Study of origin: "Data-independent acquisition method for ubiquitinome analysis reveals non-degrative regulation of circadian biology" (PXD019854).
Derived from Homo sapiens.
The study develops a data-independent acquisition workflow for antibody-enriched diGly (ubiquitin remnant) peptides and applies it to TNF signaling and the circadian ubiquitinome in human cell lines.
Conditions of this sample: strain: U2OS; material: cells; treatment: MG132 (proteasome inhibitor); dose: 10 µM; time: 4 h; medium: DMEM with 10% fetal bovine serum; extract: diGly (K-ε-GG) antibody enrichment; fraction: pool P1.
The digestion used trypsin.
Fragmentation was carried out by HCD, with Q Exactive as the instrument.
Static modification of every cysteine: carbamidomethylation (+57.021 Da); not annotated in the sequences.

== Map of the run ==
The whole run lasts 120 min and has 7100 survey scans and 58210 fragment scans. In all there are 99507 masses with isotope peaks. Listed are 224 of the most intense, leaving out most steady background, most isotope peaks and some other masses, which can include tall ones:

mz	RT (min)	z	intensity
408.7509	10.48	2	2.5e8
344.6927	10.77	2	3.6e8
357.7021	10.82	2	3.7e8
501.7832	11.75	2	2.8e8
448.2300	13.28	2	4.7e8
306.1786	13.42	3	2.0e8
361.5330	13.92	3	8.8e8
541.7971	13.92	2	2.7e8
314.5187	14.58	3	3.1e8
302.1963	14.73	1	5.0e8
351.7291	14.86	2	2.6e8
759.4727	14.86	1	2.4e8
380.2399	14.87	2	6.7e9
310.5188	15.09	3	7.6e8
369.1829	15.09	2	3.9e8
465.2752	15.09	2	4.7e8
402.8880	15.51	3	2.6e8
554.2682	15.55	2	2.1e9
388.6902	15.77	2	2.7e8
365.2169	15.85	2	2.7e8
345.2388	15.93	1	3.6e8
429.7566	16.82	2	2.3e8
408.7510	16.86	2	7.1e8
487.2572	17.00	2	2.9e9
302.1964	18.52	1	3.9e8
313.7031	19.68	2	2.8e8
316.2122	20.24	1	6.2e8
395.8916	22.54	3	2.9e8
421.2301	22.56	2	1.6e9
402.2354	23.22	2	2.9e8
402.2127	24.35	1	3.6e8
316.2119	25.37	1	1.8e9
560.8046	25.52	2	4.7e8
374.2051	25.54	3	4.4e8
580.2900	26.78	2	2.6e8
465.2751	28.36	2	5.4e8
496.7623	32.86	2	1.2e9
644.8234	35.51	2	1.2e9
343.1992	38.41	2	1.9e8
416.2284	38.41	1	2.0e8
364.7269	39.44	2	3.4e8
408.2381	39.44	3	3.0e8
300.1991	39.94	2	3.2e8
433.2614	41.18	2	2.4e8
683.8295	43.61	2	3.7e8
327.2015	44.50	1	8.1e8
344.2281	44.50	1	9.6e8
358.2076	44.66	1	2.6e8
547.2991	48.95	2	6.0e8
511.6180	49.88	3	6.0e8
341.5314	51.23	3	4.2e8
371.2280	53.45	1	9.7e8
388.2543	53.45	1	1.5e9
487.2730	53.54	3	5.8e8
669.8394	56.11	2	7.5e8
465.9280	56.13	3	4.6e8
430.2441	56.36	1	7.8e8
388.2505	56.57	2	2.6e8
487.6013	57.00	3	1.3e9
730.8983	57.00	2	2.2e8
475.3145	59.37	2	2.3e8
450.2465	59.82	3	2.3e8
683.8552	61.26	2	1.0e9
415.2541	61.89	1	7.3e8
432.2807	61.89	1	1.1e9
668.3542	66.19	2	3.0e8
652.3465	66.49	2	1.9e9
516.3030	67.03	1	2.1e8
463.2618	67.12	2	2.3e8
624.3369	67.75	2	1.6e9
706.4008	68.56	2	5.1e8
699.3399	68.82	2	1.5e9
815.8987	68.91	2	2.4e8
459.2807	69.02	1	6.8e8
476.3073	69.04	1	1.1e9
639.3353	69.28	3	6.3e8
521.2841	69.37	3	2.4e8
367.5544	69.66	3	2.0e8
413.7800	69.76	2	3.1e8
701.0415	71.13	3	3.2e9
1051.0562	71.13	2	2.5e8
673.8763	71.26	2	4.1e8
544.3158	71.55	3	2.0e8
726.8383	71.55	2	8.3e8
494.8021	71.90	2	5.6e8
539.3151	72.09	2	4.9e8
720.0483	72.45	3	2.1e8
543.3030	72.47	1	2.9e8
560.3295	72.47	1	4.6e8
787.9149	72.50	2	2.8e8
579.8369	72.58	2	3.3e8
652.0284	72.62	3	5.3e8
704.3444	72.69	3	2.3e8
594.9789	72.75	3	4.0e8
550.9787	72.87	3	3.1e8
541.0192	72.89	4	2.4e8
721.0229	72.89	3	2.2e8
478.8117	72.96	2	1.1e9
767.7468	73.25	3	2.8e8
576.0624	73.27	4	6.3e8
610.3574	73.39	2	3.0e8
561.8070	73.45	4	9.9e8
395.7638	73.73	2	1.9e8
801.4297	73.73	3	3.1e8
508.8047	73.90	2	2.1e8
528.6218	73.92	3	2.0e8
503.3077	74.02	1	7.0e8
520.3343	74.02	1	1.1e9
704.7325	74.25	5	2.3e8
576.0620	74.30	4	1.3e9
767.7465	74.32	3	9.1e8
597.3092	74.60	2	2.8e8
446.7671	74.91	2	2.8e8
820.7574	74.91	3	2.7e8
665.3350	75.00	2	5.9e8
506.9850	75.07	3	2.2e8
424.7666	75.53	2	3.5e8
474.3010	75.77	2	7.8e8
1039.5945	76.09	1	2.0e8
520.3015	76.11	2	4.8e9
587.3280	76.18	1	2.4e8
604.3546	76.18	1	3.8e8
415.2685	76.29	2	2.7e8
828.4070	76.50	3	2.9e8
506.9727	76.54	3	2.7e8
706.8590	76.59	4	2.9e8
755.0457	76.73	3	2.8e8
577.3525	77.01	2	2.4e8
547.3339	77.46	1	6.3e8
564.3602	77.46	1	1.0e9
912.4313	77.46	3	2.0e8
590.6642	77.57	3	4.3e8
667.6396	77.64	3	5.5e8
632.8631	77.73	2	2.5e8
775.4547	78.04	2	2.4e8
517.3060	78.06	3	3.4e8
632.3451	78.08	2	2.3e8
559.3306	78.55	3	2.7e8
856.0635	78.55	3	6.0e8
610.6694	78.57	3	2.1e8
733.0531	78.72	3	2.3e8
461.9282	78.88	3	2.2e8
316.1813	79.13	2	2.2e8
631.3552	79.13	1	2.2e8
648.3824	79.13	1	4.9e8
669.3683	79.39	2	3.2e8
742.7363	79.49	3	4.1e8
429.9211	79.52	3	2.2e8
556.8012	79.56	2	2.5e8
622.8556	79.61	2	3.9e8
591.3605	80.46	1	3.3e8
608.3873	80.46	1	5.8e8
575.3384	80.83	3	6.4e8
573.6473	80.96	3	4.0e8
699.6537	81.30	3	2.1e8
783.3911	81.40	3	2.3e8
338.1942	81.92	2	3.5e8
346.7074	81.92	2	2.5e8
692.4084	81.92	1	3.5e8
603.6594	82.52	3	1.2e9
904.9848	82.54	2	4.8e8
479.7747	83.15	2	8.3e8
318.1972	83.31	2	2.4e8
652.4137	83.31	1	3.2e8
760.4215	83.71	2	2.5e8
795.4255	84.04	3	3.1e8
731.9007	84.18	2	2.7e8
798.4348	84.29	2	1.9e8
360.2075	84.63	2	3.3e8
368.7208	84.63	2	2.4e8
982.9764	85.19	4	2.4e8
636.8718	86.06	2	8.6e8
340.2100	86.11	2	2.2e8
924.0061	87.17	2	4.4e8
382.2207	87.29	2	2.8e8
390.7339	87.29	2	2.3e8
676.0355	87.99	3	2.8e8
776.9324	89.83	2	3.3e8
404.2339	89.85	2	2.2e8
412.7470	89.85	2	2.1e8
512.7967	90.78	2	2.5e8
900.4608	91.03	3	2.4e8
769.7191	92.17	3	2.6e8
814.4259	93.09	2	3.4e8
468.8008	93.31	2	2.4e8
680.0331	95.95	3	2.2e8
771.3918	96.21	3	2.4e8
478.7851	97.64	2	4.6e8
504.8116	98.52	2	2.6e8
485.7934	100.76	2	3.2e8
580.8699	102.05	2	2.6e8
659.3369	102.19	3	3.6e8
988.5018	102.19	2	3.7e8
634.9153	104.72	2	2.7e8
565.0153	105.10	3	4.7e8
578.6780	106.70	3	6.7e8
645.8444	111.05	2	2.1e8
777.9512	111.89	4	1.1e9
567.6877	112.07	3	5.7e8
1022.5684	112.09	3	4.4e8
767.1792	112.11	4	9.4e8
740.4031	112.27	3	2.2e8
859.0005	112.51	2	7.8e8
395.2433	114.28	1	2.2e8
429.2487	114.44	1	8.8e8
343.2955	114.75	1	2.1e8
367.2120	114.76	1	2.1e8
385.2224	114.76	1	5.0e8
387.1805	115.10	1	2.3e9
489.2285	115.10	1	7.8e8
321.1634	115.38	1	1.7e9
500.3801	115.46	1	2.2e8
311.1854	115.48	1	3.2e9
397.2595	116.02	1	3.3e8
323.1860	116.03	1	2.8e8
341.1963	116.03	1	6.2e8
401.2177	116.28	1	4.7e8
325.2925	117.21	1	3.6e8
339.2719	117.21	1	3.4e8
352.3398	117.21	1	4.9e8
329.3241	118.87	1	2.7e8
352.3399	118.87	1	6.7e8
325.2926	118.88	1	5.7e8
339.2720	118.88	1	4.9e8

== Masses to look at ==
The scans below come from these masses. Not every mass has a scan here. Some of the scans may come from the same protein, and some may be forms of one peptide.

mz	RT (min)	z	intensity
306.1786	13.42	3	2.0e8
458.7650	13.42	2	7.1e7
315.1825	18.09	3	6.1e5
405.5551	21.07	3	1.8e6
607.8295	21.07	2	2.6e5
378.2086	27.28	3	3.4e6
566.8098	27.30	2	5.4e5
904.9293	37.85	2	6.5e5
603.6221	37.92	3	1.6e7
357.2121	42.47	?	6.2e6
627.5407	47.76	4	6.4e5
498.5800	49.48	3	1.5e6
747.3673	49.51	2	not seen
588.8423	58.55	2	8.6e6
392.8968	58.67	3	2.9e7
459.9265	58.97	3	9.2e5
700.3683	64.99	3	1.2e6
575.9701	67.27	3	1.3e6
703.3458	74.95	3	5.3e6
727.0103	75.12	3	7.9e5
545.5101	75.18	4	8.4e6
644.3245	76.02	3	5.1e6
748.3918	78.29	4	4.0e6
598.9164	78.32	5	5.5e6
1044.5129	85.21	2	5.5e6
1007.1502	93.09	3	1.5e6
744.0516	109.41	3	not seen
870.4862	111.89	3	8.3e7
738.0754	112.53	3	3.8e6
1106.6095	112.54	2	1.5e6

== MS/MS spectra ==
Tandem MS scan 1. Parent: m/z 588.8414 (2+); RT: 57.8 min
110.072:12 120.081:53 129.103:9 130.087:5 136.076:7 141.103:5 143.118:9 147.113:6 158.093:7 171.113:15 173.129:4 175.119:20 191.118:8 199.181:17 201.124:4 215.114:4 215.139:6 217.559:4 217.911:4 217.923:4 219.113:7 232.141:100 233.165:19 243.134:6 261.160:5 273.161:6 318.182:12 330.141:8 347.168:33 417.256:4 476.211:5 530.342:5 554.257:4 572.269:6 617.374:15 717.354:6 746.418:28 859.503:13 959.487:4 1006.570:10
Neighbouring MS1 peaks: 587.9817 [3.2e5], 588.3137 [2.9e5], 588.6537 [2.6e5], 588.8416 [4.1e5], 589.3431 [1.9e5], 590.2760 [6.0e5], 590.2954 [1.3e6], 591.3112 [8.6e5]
Best hit: VAFIESLK(+114.04)R
Match confidence: confident
Peak annotations:
120.081 imm(F)
746.418 y5
175.119 y1
617.374 y4
171.113 b2
859.503 y6
318.182 b3
1006.570 y7
143.118 a2
158.093 y1-NH3
530.342 y3
417.256 y2

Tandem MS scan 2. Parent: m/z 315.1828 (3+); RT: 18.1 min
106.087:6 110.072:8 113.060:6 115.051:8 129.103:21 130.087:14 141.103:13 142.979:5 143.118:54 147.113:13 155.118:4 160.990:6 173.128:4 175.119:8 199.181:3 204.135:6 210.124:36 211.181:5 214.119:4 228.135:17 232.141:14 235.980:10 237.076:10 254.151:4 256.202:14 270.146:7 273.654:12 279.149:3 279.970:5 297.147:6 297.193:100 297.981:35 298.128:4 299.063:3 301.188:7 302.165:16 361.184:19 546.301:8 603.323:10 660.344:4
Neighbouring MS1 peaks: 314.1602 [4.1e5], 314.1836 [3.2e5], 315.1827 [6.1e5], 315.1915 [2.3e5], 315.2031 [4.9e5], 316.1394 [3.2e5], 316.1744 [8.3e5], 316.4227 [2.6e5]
Best hit: NLLK(+114.04)DAR
Match confidence: fairly confident
Peak annotations:
210.124 b2-H2O
361.184 y3
228.135 b2
302.165 y4^2
603.323 y4
175.119 y1

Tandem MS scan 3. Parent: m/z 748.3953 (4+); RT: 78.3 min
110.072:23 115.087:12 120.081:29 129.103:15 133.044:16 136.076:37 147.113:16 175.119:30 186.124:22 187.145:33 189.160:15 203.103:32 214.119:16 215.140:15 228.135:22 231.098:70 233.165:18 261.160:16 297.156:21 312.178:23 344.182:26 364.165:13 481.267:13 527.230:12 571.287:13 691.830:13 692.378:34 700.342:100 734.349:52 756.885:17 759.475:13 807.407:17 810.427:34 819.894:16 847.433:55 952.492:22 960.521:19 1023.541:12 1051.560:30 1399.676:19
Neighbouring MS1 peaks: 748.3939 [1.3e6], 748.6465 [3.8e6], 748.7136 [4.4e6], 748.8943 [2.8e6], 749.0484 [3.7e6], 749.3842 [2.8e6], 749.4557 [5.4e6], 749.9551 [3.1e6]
Best hit: GIDIHGVPYVINVTLPDEK(+114.04)QNYVHR
Match confidence: fairly confident
Peak annotations:
700.342 y10^2
136.076 imm(Y)
692.378 b7
1051.560 b10
175.119 y1
110.072 imm(H)
312.178 y2
952.492 b9
297.156 b6^2
1399.676 y10
756.885 y11^2
807.407 y12^2
691.830 y10-NH3^2

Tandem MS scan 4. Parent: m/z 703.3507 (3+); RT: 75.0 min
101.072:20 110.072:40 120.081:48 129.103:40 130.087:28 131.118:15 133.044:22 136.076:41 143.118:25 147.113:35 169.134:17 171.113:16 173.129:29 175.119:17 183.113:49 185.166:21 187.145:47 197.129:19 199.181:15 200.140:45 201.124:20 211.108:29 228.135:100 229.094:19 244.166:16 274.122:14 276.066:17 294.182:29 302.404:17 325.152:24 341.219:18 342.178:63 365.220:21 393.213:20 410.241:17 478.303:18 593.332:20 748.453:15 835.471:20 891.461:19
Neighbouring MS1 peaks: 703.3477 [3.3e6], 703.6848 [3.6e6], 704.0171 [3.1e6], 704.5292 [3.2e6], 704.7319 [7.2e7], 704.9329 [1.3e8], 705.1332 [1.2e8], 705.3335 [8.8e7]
Best hit: LNNLICDESDVK(+114.04)DLAFK
Match confidence: confident
Peak annotations:
228.135 b2
342.178 b3
183.113 y3^2
120.081 imm(F)
200.140 a2
129.103 y1-H2O
147.113 y1
211.108 b2-NH3
294.182 y2
130.087 y1-NH3
325.152 b3-NH3
133.044 imm(C(cam))
365.220 y3
835.471 y6
593.332 y5
229.094 int. NN
478.303 y4
341.219 int. NLI
276.066 int. CD
274.122 int. IC

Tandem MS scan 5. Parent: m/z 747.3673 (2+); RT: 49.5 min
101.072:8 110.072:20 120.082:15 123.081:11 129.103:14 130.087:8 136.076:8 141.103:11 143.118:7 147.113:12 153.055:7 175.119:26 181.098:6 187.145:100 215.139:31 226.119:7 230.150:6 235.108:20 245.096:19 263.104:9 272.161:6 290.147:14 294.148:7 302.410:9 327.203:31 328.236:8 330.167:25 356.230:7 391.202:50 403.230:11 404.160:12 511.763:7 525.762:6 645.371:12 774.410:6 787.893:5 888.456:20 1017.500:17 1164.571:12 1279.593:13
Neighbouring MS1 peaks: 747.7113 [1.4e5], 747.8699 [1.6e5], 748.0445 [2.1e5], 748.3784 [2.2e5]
Best hit: TLDFENEK(+114.04)LDR
Match confidence: confident
Peak annotations:
187.145 a2
215.139 b2
175.119 y1
330.167 b3
235.108 int. DF-CO
888.456 y6
1017.500 y7
120.082 imm(F)
290.147 y2
1279.593 y9
1164.571 y8
645.371 y4
403.230 y3
263.104 int. DF
328.236 int. K(+114.04)L-CO
356.230 int. K(+114.04)L
774.410 y5

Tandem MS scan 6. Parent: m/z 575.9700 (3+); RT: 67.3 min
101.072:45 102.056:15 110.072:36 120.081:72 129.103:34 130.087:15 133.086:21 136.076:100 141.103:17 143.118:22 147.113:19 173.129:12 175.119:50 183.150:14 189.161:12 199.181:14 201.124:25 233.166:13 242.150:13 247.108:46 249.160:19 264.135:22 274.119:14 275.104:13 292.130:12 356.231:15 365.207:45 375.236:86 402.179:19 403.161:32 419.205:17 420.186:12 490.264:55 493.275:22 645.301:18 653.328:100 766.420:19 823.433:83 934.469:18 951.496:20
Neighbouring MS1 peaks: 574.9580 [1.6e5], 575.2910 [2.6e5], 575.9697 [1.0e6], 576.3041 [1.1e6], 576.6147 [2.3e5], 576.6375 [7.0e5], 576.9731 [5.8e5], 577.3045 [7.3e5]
Best hit: QYQK(+114.04)LQGLYDSLR
Match confidence: confident
Peak annotations:
136.076 imm(Y)
653.328 y5
375.236 y3
823.433 y7
490.264 y4
175.119 y1
101.072 a1
403.161 b3-NH3
201.124 int. SL
264.135 a2
951.496 y8
402.179 b3-H2O
645.301 b4-NH3
934.469 y8-NH3
356.231 int. K(+114.04)L
274.119 b2-H2O
275.104 b2-NH3
242.150 int. LQ
420.186 b3
173.129 int. SL-CO
292.130 b2

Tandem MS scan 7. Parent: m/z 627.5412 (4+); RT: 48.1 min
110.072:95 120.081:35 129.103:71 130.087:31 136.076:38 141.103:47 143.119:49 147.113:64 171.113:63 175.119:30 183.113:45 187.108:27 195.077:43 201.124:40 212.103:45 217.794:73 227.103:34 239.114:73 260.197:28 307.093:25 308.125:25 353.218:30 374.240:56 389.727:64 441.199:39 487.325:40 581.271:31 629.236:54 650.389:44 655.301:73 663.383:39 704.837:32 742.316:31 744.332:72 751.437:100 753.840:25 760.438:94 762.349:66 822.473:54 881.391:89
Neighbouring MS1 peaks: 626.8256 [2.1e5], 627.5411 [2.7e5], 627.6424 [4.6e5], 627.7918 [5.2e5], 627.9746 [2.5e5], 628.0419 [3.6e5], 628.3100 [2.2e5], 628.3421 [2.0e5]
Best hit: THM(+15.99)QDLK(+114.04)DVTNNVHYENYR
Match confidence: confident
Peak annotations:
110.072 imm(H)
881.391 y6
239.114 b2
655.301 y10^2
744.332 y5
762.349 y12^2
629.236 b5
441.199 y6^2
136.076 imm(Y)
704.837 y11^2
581.271 y4
742.316 b6
175.119 y1
753.840 y12-NH3^2

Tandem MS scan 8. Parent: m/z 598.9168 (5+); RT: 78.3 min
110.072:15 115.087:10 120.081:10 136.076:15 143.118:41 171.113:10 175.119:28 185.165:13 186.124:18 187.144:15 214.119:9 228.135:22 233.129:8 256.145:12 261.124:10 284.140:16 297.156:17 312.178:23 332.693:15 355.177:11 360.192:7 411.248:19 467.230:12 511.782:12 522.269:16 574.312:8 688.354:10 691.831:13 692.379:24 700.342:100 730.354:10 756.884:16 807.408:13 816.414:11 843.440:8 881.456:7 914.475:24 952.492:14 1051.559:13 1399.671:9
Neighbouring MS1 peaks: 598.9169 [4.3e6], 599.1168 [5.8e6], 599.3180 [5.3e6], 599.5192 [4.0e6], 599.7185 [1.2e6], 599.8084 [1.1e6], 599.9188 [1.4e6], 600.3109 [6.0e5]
The same neutral mass as scan 3, in a different charge state and at about the same time. Recurring here: that scan's b9, b10, y1, y2, y10, y10^2, y11^2 and y12^2.
Best hit: GIDIHGVPYVINVTLPDEK(+114.04)QNYVHR
Match confidence: confident
Peak annotations:
700.342 y10^2
143.118 a2
175.119 y1
692.379 b7
312.178 y2
228.135 int. IN
411.248 y3
186.124 int. NV-CO
297.156 b6^2
756.884 y11^2
136.076 imm(Y)
110.072 imm(H)
952.492 b9
691.831 y10-NH3^2
1051.559 b10
807.408 y12^2
467.230 y10^3
816.414 y6
688.354 y5
261.124 int. PY
171.113 b2
214.119 int. NV
1399.671 y10
574.312 y4
233.129 int. PY-CO
360.192 int. VPY

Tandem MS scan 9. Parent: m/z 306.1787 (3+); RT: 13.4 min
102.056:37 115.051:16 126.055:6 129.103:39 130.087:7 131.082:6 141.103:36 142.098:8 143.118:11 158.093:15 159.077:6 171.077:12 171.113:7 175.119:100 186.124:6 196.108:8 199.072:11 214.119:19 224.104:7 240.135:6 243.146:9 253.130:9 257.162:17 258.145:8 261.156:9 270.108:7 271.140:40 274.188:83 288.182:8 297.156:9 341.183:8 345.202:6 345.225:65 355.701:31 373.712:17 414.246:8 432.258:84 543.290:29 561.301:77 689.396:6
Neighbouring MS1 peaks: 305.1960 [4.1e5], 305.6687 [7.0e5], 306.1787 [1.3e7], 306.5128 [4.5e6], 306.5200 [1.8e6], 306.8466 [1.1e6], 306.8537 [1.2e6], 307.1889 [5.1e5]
Best hit: LK(+114.04)ESAVR
Match confidence: confident
Peak annotations:
175.119 y1
432.258 y4
274.188 y2
561.301 y5
345.225 y3
102.056 imm(E)
543.290 y5-H2O
257.162 y2-NH3
158.093 y1-NH3
143.118 int. AV-CO
414.246 y4-H2O
258.145 int. SAV
171.113 int. AV
240.135 int. SAV-H2O
159.077 int. SA
131.082 int. SA-CO

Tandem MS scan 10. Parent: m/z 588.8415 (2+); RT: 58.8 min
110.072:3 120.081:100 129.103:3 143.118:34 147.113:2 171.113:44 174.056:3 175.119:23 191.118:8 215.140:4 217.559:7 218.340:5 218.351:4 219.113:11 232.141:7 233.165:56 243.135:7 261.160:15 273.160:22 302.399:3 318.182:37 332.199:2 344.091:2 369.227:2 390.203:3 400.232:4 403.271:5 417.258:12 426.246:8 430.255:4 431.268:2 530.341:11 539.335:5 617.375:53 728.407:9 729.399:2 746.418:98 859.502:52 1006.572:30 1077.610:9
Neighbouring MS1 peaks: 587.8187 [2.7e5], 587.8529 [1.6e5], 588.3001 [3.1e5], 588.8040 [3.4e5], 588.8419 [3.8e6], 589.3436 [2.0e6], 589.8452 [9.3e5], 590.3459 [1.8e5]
The same precursor as scan 1. Recurring here: scan 1's b3, y1, y2, y3, y4, y5, y6 and y7.
Best hit: VAFIESLK(+114.04)R
Match confidence: confident
Peak annotations:
120.081 imm(F)
746.418 y5
233.165 int. FI-CO
617.375 y4
859.502 y6
171.113 b2
318.182 b3
143.118 a2
1006.572 y7
175.119 y1
261.160 int. FI
417.258 y2
530.341 y3
219.113 int. AF
728.407 y5-H2O
1077.610 y8
191.118 int. AF-CO
243.135 int. IE
403.271 a4
215.140 int. IE-CO
400.232 y2-NH3
430.255 y6^2
390.203 int. FIE
332.199 int. AFI
431.268 b4

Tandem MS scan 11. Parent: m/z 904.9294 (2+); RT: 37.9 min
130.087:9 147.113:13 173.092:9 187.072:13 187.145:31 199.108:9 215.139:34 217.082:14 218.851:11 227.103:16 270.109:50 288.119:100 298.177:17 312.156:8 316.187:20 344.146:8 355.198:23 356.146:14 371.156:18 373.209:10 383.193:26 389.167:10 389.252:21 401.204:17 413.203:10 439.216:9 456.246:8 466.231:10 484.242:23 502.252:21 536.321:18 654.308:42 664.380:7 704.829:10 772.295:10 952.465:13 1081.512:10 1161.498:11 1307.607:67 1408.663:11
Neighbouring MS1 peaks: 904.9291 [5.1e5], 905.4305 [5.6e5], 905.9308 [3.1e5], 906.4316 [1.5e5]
Best hit: ADTLTPEECQQFK(+114.04)K
Match confidence: confident
Peak annotations:
288.119 b3
1307.607 y9
270.109 b3-H2O
654.308 y9^2
215.139 int. TL
187.145 int. TL-CO
383.193 b4-H2O
484.242 b5-H2O
502.252 b5
389.252 y2
316.187 int. TLT
536.321 y3
298.177 int. TLT-H2O
401.204 b4
227.103 int. PE
217.082 int. DT
356.146 int. PEE
147.113 y1
187.072 b2
952.465 y6
1408.663 y10
1081.512 y7
373.209 a4
704.829 y10^2
772.295 int. PEECQQ
130.087 y1-NH3
199.108 int. TP
664.380 y4

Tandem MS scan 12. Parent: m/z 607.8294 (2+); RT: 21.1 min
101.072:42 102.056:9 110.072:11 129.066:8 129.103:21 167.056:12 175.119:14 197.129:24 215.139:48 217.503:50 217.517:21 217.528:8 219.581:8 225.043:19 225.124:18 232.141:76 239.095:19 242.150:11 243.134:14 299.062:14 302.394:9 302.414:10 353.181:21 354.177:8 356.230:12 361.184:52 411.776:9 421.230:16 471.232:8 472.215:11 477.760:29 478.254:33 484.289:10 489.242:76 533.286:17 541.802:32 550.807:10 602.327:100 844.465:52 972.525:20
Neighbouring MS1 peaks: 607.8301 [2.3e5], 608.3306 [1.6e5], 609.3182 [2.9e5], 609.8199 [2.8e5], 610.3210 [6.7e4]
Best hit: ELQK(+114.04)LQEGR
Match confidence: confident
Peak annotations:
602.327 y5
489.242 y4
232.141 y2
844.465 y6
361.184 y3
215.139 a2
101.072 imm(Q)
478.254 y7-NH3^2
477.760 y7-H2O^2
353.181 b3-H2O
972.525 y7
225.124 b2-H2O
175.119 y1
243.134 b2
356.230 int. K(+114.04)L
242.150 int. LQ
472.215 y4-NH3
484.289 int. LQK(+114.04)
102.056 a1
471.232 y4-H2O

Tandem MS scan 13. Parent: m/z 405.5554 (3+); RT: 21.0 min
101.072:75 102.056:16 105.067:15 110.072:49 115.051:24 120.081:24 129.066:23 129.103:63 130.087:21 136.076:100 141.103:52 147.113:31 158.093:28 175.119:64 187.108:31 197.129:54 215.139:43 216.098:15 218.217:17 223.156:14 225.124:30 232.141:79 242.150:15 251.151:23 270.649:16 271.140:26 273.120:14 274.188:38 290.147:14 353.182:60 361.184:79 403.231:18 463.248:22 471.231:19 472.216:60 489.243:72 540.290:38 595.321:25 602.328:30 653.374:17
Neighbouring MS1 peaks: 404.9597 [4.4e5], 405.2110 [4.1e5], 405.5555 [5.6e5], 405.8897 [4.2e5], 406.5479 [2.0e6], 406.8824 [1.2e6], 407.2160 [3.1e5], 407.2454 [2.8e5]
The same neutral mass as scan 12, at another charge and at about the same time. Recurring here: scan 12's y1, y2, y3, y4 and y5.
Best hit: ELQK(+114.04)LQEGR
Match confidence: confident
Peak annotations:
232.141 y2
361.184 y3
101.072 imm(Q)
489.243 y4
175.119 y1
353.182 b3-H2O
472.216 y4-NH3
215.139 a2
225.124 b2-H2O
602.328 y5
158.093 y1-NH3
595.321 b4-H2O
471.231 y4-H2O
102.056 a1
242.150 int. LQ

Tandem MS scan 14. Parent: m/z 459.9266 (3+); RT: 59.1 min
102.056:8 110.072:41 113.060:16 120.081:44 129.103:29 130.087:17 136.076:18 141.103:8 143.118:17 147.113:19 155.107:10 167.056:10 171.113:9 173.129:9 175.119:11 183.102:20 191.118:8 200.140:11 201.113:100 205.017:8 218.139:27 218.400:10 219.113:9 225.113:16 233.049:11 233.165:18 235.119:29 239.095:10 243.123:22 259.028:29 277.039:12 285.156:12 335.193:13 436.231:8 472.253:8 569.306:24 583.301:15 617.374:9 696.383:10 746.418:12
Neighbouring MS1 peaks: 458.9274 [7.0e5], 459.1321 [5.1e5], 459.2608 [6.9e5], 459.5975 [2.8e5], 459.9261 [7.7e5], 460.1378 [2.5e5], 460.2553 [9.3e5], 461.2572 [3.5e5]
Best hit: NLHAFLIPHTSK
Match confidence: confident
Peak annotations:
120.081 imm(F)
110.072 imm(H)
129.103 y1-H2O
569.306 y5
183.102 b3^2
147.113 y1
130.087 y1-NH3
583.301 b5
335.193 y3
285.156 y5^2
200.140 a2
696.383 b6
436.231 b4
472.253 y4

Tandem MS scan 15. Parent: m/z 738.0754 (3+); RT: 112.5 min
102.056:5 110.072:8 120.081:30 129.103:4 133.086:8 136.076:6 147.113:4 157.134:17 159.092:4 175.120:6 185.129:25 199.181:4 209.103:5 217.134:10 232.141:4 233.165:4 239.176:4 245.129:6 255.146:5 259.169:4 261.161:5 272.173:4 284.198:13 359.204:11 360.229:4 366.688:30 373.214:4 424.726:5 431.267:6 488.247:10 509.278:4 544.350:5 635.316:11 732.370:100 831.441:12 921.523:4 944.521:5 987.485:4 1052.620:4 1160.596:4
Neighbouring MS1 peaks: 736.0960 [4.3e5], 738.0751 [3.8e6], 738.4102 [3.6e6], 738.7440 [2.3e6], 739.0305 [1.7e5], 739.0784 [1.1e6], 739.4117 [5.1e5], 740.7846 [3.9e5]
Best hit: ALVFLFTFLSELVPFESPR
Match confidence: confident
Peak annotations:
732.370 y6
366.688 y6^2
120.081 imm(F)
185.129 b2
157.134 a2
284.198 b3
831.441 y7
635.316 y5
359.204 y3
488.247 y4
217.134 int. PF-CO
431.267 b4
175.120 y1
245.129 int. PF
261.161 int. FL
944.521 y8
544.350 b5
102.056 imm(E)
255.146 y2-NH3
1160.596 y10
272.173 y2
233.165 int. FL-CO
360.229 int. LVF
1052.620 b9
921.523 b8-H2O
509.278 int. FLFT

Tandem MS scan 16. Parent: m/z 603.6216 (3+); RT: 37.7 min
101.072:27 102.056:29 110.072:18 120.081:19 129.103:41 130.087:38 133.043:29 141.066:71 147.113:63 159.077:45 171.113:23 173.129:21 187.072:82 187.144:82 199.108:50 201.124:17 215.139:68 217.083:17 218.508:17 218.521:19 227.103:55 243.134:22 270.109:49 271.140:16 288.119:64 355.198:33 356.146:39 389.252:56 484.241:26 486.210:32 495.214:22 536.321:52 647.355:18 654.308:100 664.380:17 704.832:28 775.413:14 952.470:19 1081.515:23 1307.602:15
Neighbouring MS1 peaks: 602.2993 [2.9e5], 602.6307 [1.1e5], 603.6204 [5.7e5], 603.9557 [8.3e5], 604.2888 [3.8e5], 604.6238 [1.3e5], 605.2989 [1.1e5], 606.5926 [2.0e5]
The same neutral mass as scan 11, at another charge and at about the same time. The peaks in common include scan 11's y2, y3, y4, y6, y7, y9, y9^2 and y10^2.
Best hit: ADTLTPEECQQFK(+114.04)K
Match confidence: confident
Peak annotations:
654.308 y9^2
187.144 int. TL-CO
187.072 b2
215.139 int. TL
288.119 b3
147.113 y1
389.252 y2
227.103 int. PE
536.321 y3
199.108 int. TP
270.109 b3-H2O
159.077 a2
129.103 y1-H2O
356.146 int. PEE
130.087 y1-NH3
133.043 imm(C(cam))
102.056 imm(E)
704.832 y10^2
101.072 imm(Q)
484.241 b5-H2O
1081.515 y7
171.113 int. TP-CO
952.470 y6
120.081 imm(F)
647.355 y4-NH3
664.380 y4
217.083 int. DT
1307.602 y9
775.413 y5-NH3

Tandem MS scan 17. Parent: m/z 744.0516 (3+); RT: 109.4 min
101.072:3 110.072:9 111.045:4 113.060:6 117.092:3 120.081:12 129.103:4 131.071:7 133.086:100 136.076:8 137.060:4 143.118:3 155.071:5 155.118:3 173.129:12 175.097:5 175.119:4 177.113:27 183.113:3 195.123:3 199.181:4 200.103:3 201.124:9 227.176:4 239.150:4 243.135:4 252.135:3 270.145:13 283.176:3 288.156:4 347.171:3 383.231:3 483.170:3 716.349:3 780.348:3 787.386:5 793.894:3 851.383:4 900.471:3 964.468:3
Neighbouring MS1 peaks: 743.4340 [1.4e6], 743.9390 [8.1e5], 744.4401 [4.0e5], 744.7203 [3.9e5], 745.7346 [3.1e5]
Best hit: LSSLLEFAQYLLAHSM(+15.99)FSR at M+1
Match confidence: fairly confident
Peak annotations:
270.145 b3-H2O
173.129 a2
120.081 imm(F)
201.124 b2
110.072 imm(H)
136.076 imm(Y)
787.386 y7-CH4SO
288.156 b3
175.119 y1
851.383 y7
793.894 y13^2
183.113 b2-H2O
780.348 y6
383.231 b4-H2O
964.468 y8
716.349 y6-CH4SO
347.171 int. FAQ
101.072 imm(Q)
900.471 y8-CH4SO

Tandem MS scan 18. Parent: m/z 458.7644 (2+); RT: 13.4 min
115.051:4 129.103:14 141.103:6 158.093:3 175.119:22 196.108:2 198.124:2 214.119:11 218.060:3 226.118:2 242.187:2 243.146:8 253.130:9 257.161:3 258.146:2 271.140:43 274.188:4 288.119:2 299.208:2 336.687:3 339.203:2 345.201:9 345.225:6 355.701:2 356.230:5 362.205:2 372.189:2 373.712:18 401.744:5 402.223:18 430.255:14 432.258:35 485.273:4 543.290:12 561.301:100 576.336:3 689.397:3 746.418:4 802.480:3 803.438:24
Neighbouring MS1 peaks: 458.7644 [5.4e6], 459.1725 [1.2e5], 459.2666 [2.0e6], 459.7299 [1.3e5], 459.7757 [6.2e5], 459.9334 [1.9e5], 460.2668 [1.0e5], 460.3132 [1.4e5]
Same neutral mass as scan 9, in a different charge state and at about the same time. Shared peaks include scan 9's y1, y2, y3, y4 and y5.
Best hit: LK(+114.04)ESAVR
Match confidence: confident
Peak annotations:
561.301 y5
432.258 y4
803.438 y6
175.119 y1
402.223 y6^2
543.290 y5-H2O
345.225 y3
356.230 b2
274.188 y2
485.273 b3
257.161 y2-NH3
158.093 y1-NH3
372.189 int. K(+114.04)E
288.119 int. ESA
339.203 b2-NH3
258.146 int. SAV

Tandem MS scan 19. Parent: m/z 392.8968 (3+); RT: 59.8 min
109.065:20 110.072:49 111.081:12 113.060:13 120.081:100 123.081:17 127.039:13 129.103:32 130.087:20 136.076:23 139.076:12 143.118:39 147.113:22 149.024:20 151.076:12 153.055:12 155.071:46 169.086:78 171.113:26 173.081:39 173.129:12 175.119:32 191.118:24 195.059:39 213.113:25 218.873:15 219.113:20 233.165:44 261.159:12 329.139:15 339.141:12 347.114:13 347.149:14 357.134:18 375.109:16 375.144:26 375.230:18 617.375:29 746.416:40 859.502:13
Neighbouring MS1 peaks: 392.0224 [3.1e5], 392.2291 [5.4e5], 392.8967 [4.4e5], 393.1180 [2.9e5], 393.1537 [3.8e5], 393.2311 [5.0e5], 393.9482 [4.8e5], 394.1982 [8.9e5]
The same neutral mass as scan 10, at another charge. Shared peaks include that scan's b2, y1, y4, y5 and y6.
Best hit: VAFIESLK(+114.04)R
Match confidence: confident
Peak annotations:
120.081 imm(F)
746.416 y5
143.118 a2
175.119 y1
617.375 y4
171.113 b2
859.502 y6

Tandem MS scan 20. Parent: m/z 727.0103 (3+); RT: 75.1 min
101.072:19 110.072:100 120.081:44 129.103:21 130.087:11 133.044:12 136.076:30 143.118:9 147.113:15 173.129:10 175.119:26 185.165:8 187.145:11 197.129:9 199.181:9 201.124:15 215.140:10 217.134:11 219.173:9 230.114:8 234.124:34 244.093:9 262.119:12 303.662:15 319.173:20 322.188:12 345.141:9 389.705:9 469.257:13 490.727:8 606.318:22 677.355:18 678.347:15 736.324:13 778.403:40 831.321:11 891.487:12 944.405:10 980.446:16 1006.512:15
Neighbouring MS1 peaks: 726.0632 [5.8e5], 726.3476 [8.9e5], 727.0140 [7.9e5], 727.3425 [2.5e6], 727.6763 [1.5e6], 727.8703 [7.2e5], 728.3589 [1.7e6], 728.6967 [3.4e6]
Best hit: NFCSHGGALTQDITAHFFR
Match confidence: confident
Peak annotations:
110.072 imm(H)
120.081 imm(F)
778.403 y6
234.124 a2
175.119 y1
606.318 y4
101.072 imm(Q)
677.355 y5
1006.512 y8
303.662 y4^2
469.257 y3
891.487 y7
133.044 imm(C(cam))
262.119 b2
322.188 y2
831.321 b8
187.145 int. LT-CO
215.140 int. LT
944.405 b9
197.129 int. LT-H2O
244.093 int. QD
389.705 y6^2
345.141 int. TQD
230.114 int. TQ

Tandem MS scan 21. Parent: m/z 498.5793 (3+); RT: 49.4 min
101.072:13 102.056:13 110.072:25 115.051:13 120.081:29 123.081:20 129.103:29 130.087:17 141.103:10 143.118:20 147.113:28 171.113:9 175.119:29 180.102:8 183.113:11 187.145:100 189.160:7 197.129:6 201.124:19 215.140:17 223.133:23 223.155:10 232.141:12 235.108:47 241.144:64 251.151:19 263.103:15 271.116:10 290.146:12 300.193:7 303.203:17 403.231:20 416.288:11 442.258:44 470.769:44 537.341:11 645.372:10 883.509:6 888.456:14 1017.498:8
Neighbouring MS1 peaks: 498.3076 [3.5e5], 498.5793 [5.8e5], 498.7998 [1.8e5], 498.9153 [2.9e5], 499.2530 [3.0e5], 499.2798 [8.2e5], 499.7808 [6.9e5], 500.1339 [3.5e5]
The same neutral mass as scan 5, in a different charge state and at about the same time. Shared peaks include that scan's b2, y1, y2, y3, y4, y6 and y7.
Best hit: TLDFENEK(+114.04)LDR
Match confidence: confident
Peak annotations:
187.145 a2
175.119 y1
120.081 imm(F)
403.231 y3
215.140 b2
888.456 y6
102.056 imm(E)
290.146 y2
645.372 y4
1017.498 y7
197.129 b2-H2O

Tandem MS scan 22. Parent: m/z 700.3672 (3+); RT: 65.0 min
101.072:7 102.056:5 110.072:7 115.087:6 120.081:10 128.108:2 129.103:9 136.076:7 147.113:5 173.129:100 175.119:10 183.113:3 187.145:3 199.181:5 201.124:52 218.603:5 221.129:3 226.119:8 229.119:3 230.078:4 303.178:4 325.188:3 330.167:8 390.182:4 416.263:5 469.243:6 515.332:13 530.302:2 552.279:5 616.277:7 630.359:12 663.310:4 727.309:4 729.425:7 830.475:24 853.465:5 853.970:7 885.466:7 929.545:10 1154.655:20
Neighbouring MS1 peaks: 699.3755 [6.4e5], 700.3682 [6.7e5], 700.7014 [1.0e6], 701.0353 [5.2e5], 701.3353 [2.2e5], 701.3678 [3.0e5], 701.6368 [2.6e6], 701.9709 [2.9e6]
Best hit: TVEPEK(+114.04)M(+15.99)PQVTVDVLQR
Match confidence: confident
Peak annotations:
173.129 a2
201.124 b2
830.475 y7
1154.655 y10
515.332 y4
630.359 y5
175.119 y1
929.545 y8
226.119 int. PQ
330.167 b3
101.072 imm(Q)
729.425 y6
616.277 int. PEK(+114.04)M(+15.99)
885.466 y14^2
853.970 y14-CH4SO^2 isotope
469.243 int. PEK(+114.04)
416.263 y3
853.465 y14-CH4SO^2
102.056 imm(E)
390.182 int. K(+114.04)M(+15.99)
303.178 y2
229.119 int. VE
183.113 b2-H2O
325.188 int. PQV

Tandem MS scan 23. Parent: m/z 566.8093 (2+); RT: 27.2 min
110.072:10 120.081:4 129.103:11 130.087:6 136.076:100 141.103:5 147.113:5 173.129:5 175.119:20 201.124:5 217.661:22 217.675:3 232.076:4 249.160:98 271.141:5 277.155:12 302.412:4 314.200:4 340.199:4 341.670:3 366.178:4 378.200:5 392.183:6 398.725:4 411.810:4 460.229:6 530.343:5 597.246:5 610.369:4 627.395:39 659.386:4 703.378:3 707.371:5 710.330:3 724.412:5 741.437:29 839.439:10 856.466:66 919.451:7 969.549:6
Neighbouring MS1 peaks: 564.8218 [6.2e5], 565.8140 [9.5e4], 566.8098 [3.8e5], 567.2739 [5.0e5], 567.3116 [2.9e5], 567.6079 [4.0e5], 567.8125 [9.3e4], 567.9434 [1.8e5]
Best hit: YIDNPK(+114.04)LR
Match confidence: confident
Peak annotations:
136.076 imm(Y)
249.160 a2
856.466 y6
627.395 y4
741.437 y5
175.119 y1
277.155 b2
839.439 y6-NH3
969.549 y7
392.183 b3
724.412 y5-NH3
530.343 y3
340.199 int. PK(+114.04)
610.369 y4-NH3
314.200 y4^2

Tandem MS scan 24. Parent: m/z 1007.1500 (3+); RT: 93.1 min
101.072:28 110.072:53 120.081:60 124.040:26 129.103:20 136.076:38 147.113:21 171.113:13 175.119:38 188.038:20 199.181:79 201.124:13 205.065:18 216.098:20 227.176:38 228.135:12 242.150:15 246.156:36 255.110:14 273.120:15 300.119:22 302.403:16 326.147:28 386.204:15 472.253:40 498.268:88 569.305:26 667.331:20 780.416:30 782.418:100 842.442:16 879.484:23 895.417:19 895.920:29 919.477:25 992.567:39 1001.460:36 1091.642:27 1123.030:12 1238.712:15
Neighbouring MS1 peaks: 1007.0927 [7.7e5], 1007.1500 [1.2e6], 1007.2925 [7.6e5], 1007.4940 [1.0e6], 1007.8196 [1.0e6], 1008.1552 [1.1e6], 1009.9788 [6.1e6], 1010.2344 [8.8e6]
Best hit: EHM(+15.99)AVDLLLTSFCQNLM(+15.99)AASSVAPPER
Match confidence: tentative
Peak annotations:
498.268 y4
120.081 imm(F)
110.072 imm(H)
175.119 y1
1001.460 parent-NH3^3
101.072 imm(Q)
569.305 y5
842.442 y8

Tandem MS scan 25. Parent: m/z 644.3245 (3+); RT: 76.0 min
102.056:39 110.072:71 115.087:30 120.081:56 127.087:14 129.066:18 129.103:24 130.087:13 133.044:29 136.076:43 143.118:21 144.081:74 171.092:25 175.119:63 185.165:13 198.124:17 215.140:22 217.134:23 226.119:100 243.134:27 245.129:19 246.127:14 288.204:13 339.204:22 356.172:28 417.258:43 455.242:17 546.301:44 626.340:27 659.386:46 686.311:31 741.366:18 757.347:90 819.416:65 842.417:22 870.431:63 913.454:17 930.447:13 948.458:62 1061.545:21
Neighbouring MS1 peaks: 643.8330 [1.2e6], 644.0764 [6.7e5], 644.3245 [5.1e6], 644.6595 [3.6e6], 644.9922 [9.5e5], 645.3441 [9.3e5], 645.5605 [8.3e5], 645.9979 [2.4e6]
Best hit: AFHVCAAILECLEK(+114.04)R
Match confidence: confident
Peak annotations:
757.347 b7
110.072 imm(H)
819.416 y5
175.119 y1
870.431 b8
948.458 y6
120.081 imm(F)
659.386 y4
546.301 y3
417.258 y2
102.056 imm(E)
686.311 b6
133.044 imm(C(cam))
356.172 b3
243.134 int. LE
215.140 int. LE-CO
1061.545 y7
455.242 b4
930.447 y6-H2O

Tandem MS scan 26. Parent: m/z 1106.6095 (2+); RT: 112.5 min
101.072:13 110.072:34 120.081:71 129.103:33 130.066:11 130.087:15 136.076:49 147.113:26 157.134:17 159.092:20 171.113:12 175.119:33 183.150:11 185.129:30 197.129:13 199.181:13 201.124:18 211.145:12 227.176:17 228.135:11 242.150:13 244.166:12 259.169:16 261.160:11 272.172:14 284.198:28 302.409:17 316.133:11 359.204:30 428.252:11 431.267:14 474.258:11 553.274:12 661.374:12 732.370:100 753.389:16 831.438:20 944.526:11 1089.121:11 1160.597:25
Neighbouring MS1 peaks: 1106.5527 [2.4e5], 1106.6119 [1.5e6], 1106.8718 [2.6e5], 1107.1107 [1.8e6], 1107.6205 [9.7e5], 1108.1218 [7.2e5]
Same neutral mass as scan 15, at another charge and at about the same time. The peaks in common include that scan's b4, y1, y2, y3, y6, y7, y8 and y10.
Best hit: ALVFLFTFLSELVPFESPR
Match confidence: confident
Peak annotations:
732.370 y6
120.081 imm(F)
175.119 y1
359.204 y3
185.129 b2
284.198 b3
1160.597 y10
831.438 y7
201.124 int. LS
157.134 a2
272.172 y2
431.267 b4
197.129 int. VP
261.160 int. FL
944.526 y8

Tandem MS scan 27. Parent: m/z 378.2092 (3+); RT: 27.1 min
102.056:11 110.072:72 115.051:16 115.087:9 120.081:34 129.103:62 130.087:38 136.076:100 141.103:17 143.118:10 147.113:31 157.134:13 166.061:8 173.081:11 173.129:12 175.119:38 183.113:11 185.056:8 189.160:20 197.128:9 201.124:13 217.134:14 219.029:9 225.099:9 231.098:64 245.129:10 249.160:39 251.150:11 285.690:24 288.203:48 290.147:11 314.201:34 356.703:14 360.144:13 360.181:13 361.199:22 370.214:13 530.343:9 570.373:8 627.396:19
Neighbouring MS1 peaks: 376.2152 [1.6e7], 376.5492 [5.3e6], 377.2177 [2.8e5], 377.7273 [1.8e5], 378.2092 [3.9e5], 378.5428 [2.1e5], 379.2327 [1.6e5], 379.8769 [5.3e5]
Same neutral mass as scan 23, at another charge and at about the same time. The peaks in common include that scan's y1, y3, y4 and y4^2.
Best hit: YIDNPK(+114.04)LR
Match confidence: confident
Peak annotations:
136.076 imm(Y)
288.203 y2
249.160 a2
175.119 y1
314.201 y4^2
627.396 y4
530.343 y3

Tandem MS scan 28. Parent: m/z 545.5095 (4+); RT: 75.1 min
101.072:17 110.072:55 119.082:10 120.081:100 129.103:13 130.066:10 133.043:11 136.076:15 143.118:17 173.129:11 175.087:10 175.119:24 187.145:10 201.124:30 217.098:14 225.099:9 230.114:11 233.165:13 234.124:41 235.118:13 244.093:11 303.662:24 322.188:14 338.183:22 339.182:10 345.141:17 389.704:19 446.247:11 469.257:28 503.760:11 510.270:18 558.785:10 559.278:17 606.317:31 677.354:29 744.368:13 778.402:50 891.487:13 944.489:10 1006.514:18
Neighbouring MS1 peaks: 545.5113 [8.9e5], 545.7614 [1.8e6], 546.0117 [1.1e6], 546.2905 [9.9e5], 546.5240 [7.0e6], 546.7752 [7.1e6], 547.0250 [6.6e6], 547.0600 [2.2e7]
The same neutral mass as scan 20, at another charge and at about the same time. Shared peaks include scan 20's y3, y4, y4^2, y5, y6, y6^2, y7 and y8.
Best hit: NFCSHGGALTQDITAHFFR
Match confidence: fairly confident
Peak annotations:
120.081 imm(F)
110.072 imm(H)
778.402 y6
234.124 a2
606.317 y4
677.354 y5
469.257 y3
303.662 y4^2
175.119 y1
389.704 y6^2
1006.514 y8
101.072 imm(Q)
559.278 y9-NH3^2
345.141 int. TQD
322.188 y2
891.487 y7
230.114 int. TQ
446.247 y7^2
244.093 int. QD
503.760 y8^2
133.043 imm(C(cam))
339.182 y5^2
558.785 y9-H2O^2
225.099 int. SH

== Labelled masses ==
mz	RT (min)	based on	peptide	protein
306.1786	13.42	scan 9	LK(+114.04)ESAVR	FANCA
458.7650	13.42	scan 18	LK(+114.04)ESAVR	FANCA
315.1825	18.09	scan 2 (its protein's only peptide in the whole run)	NLLK(+114.04)DAR	DIS3L (rests on one peptide)
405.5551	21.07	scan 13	ELQK(+114.04)LQEGR	FANCA
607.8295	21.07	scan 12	ELQK(+114.04)LQEGR	FANCA
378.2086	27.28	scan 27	YIDNPK(+114.04)LR	DDX1
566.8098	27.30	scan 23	YIDNPK(+114.04)LR	DDX1
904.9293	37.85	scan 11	ADTLTPEECQQFK(+114.04)K	SEPTIN7
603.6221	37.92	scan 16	ADTLTPEECQQFK(+114.04)K	SEPTIN7
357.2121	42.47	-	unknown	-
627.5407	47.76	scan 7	THM(+15.99)QDLK(+114.04)DVTNNVHYENYR	SEPTIN7
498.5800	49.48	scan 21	TLDFENEK(+114.04)LDR	CEP55
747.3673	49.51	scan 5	TLDFENEK(+114.04)LDR	CEP55
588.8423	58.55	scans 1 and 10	VAFIESLK(+114.04)R	FANCA
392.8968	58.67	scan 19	VAFIESLK(+114.04)R	FANCA
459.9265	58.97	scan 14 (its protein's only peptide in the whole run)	NLHAFLIPHTSK	WWC2 (rests on one peptide)
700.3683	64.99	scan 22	TVEPEK(+114.04)M(+15.99)PQVTVDVLQR	FANCA
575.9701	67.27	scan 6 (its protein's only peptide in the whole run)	QYQK(+114.04)LQGLYDSLR	CCNB1IP1 (rests on one peptide)
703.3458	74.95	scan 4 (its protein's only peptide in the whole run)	LNNLICDESDVK(+114.04)DLAFK	ELP4 (rests on one peptide)
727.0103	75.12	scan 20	NFCSHGGALTQDITAHFFR	FANCA
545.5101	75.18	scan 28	NFCSHGGALTQDITAHFFR	FANCA
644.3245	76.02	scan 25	AFHVCAAILECLEK(+114.04)R	FANCA
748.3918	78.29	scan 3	GIDIHGVPYVINVTLPDEK(+114.04)QNYVHR	DDX1
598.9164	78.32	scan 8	GIDIHGVPYVINVTLPDEK(+114.04)QNYVHR	DDX1
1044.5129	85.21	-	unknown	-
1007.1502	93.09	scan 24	EHM(+15.99)AVDLLLTSFCQNLM(+15.99)AASSVAPPER (uncertain)	FANCA, if the peptide is right
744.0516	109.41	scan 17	LSSLLEFAQYLLAHSM(+15.99)FSR at M+1	FANCA
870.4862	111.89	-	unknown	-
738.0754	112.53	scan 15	ALVFLFTFLSELVPFESPR	FANCA
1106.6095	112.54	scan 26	ALVFLFTFLSELVPFESPR	FANCA

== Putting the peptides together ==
- Scans 1, 9, 10, 12, 13, 15, 17, 18, 19, 20, 22, 25, 26 and 28: 8 peptides of Fanconi anemia group A protein (FANCA, O15360). These scans cover residues 43-49, 145-163, 256-272, 469-487, 601-609, 1118-1136, 1196-1204 and 1284-1298 of its 1455 residues. Scan 24 may belong here too.
- Scans 3, 8, 23 and 27: 2 peptides of ATP-dependent RNA helicase DDX1 (DDX1, Q92499). These scans cover residues 312-319 and 578-602 of its 740 residues.
- Scans 7, 11 and 16: 2 peptides of Septin-7 (SEPTIN7, Q16181). These scans cover residues 196-209 and 292-310 of its 437 residues.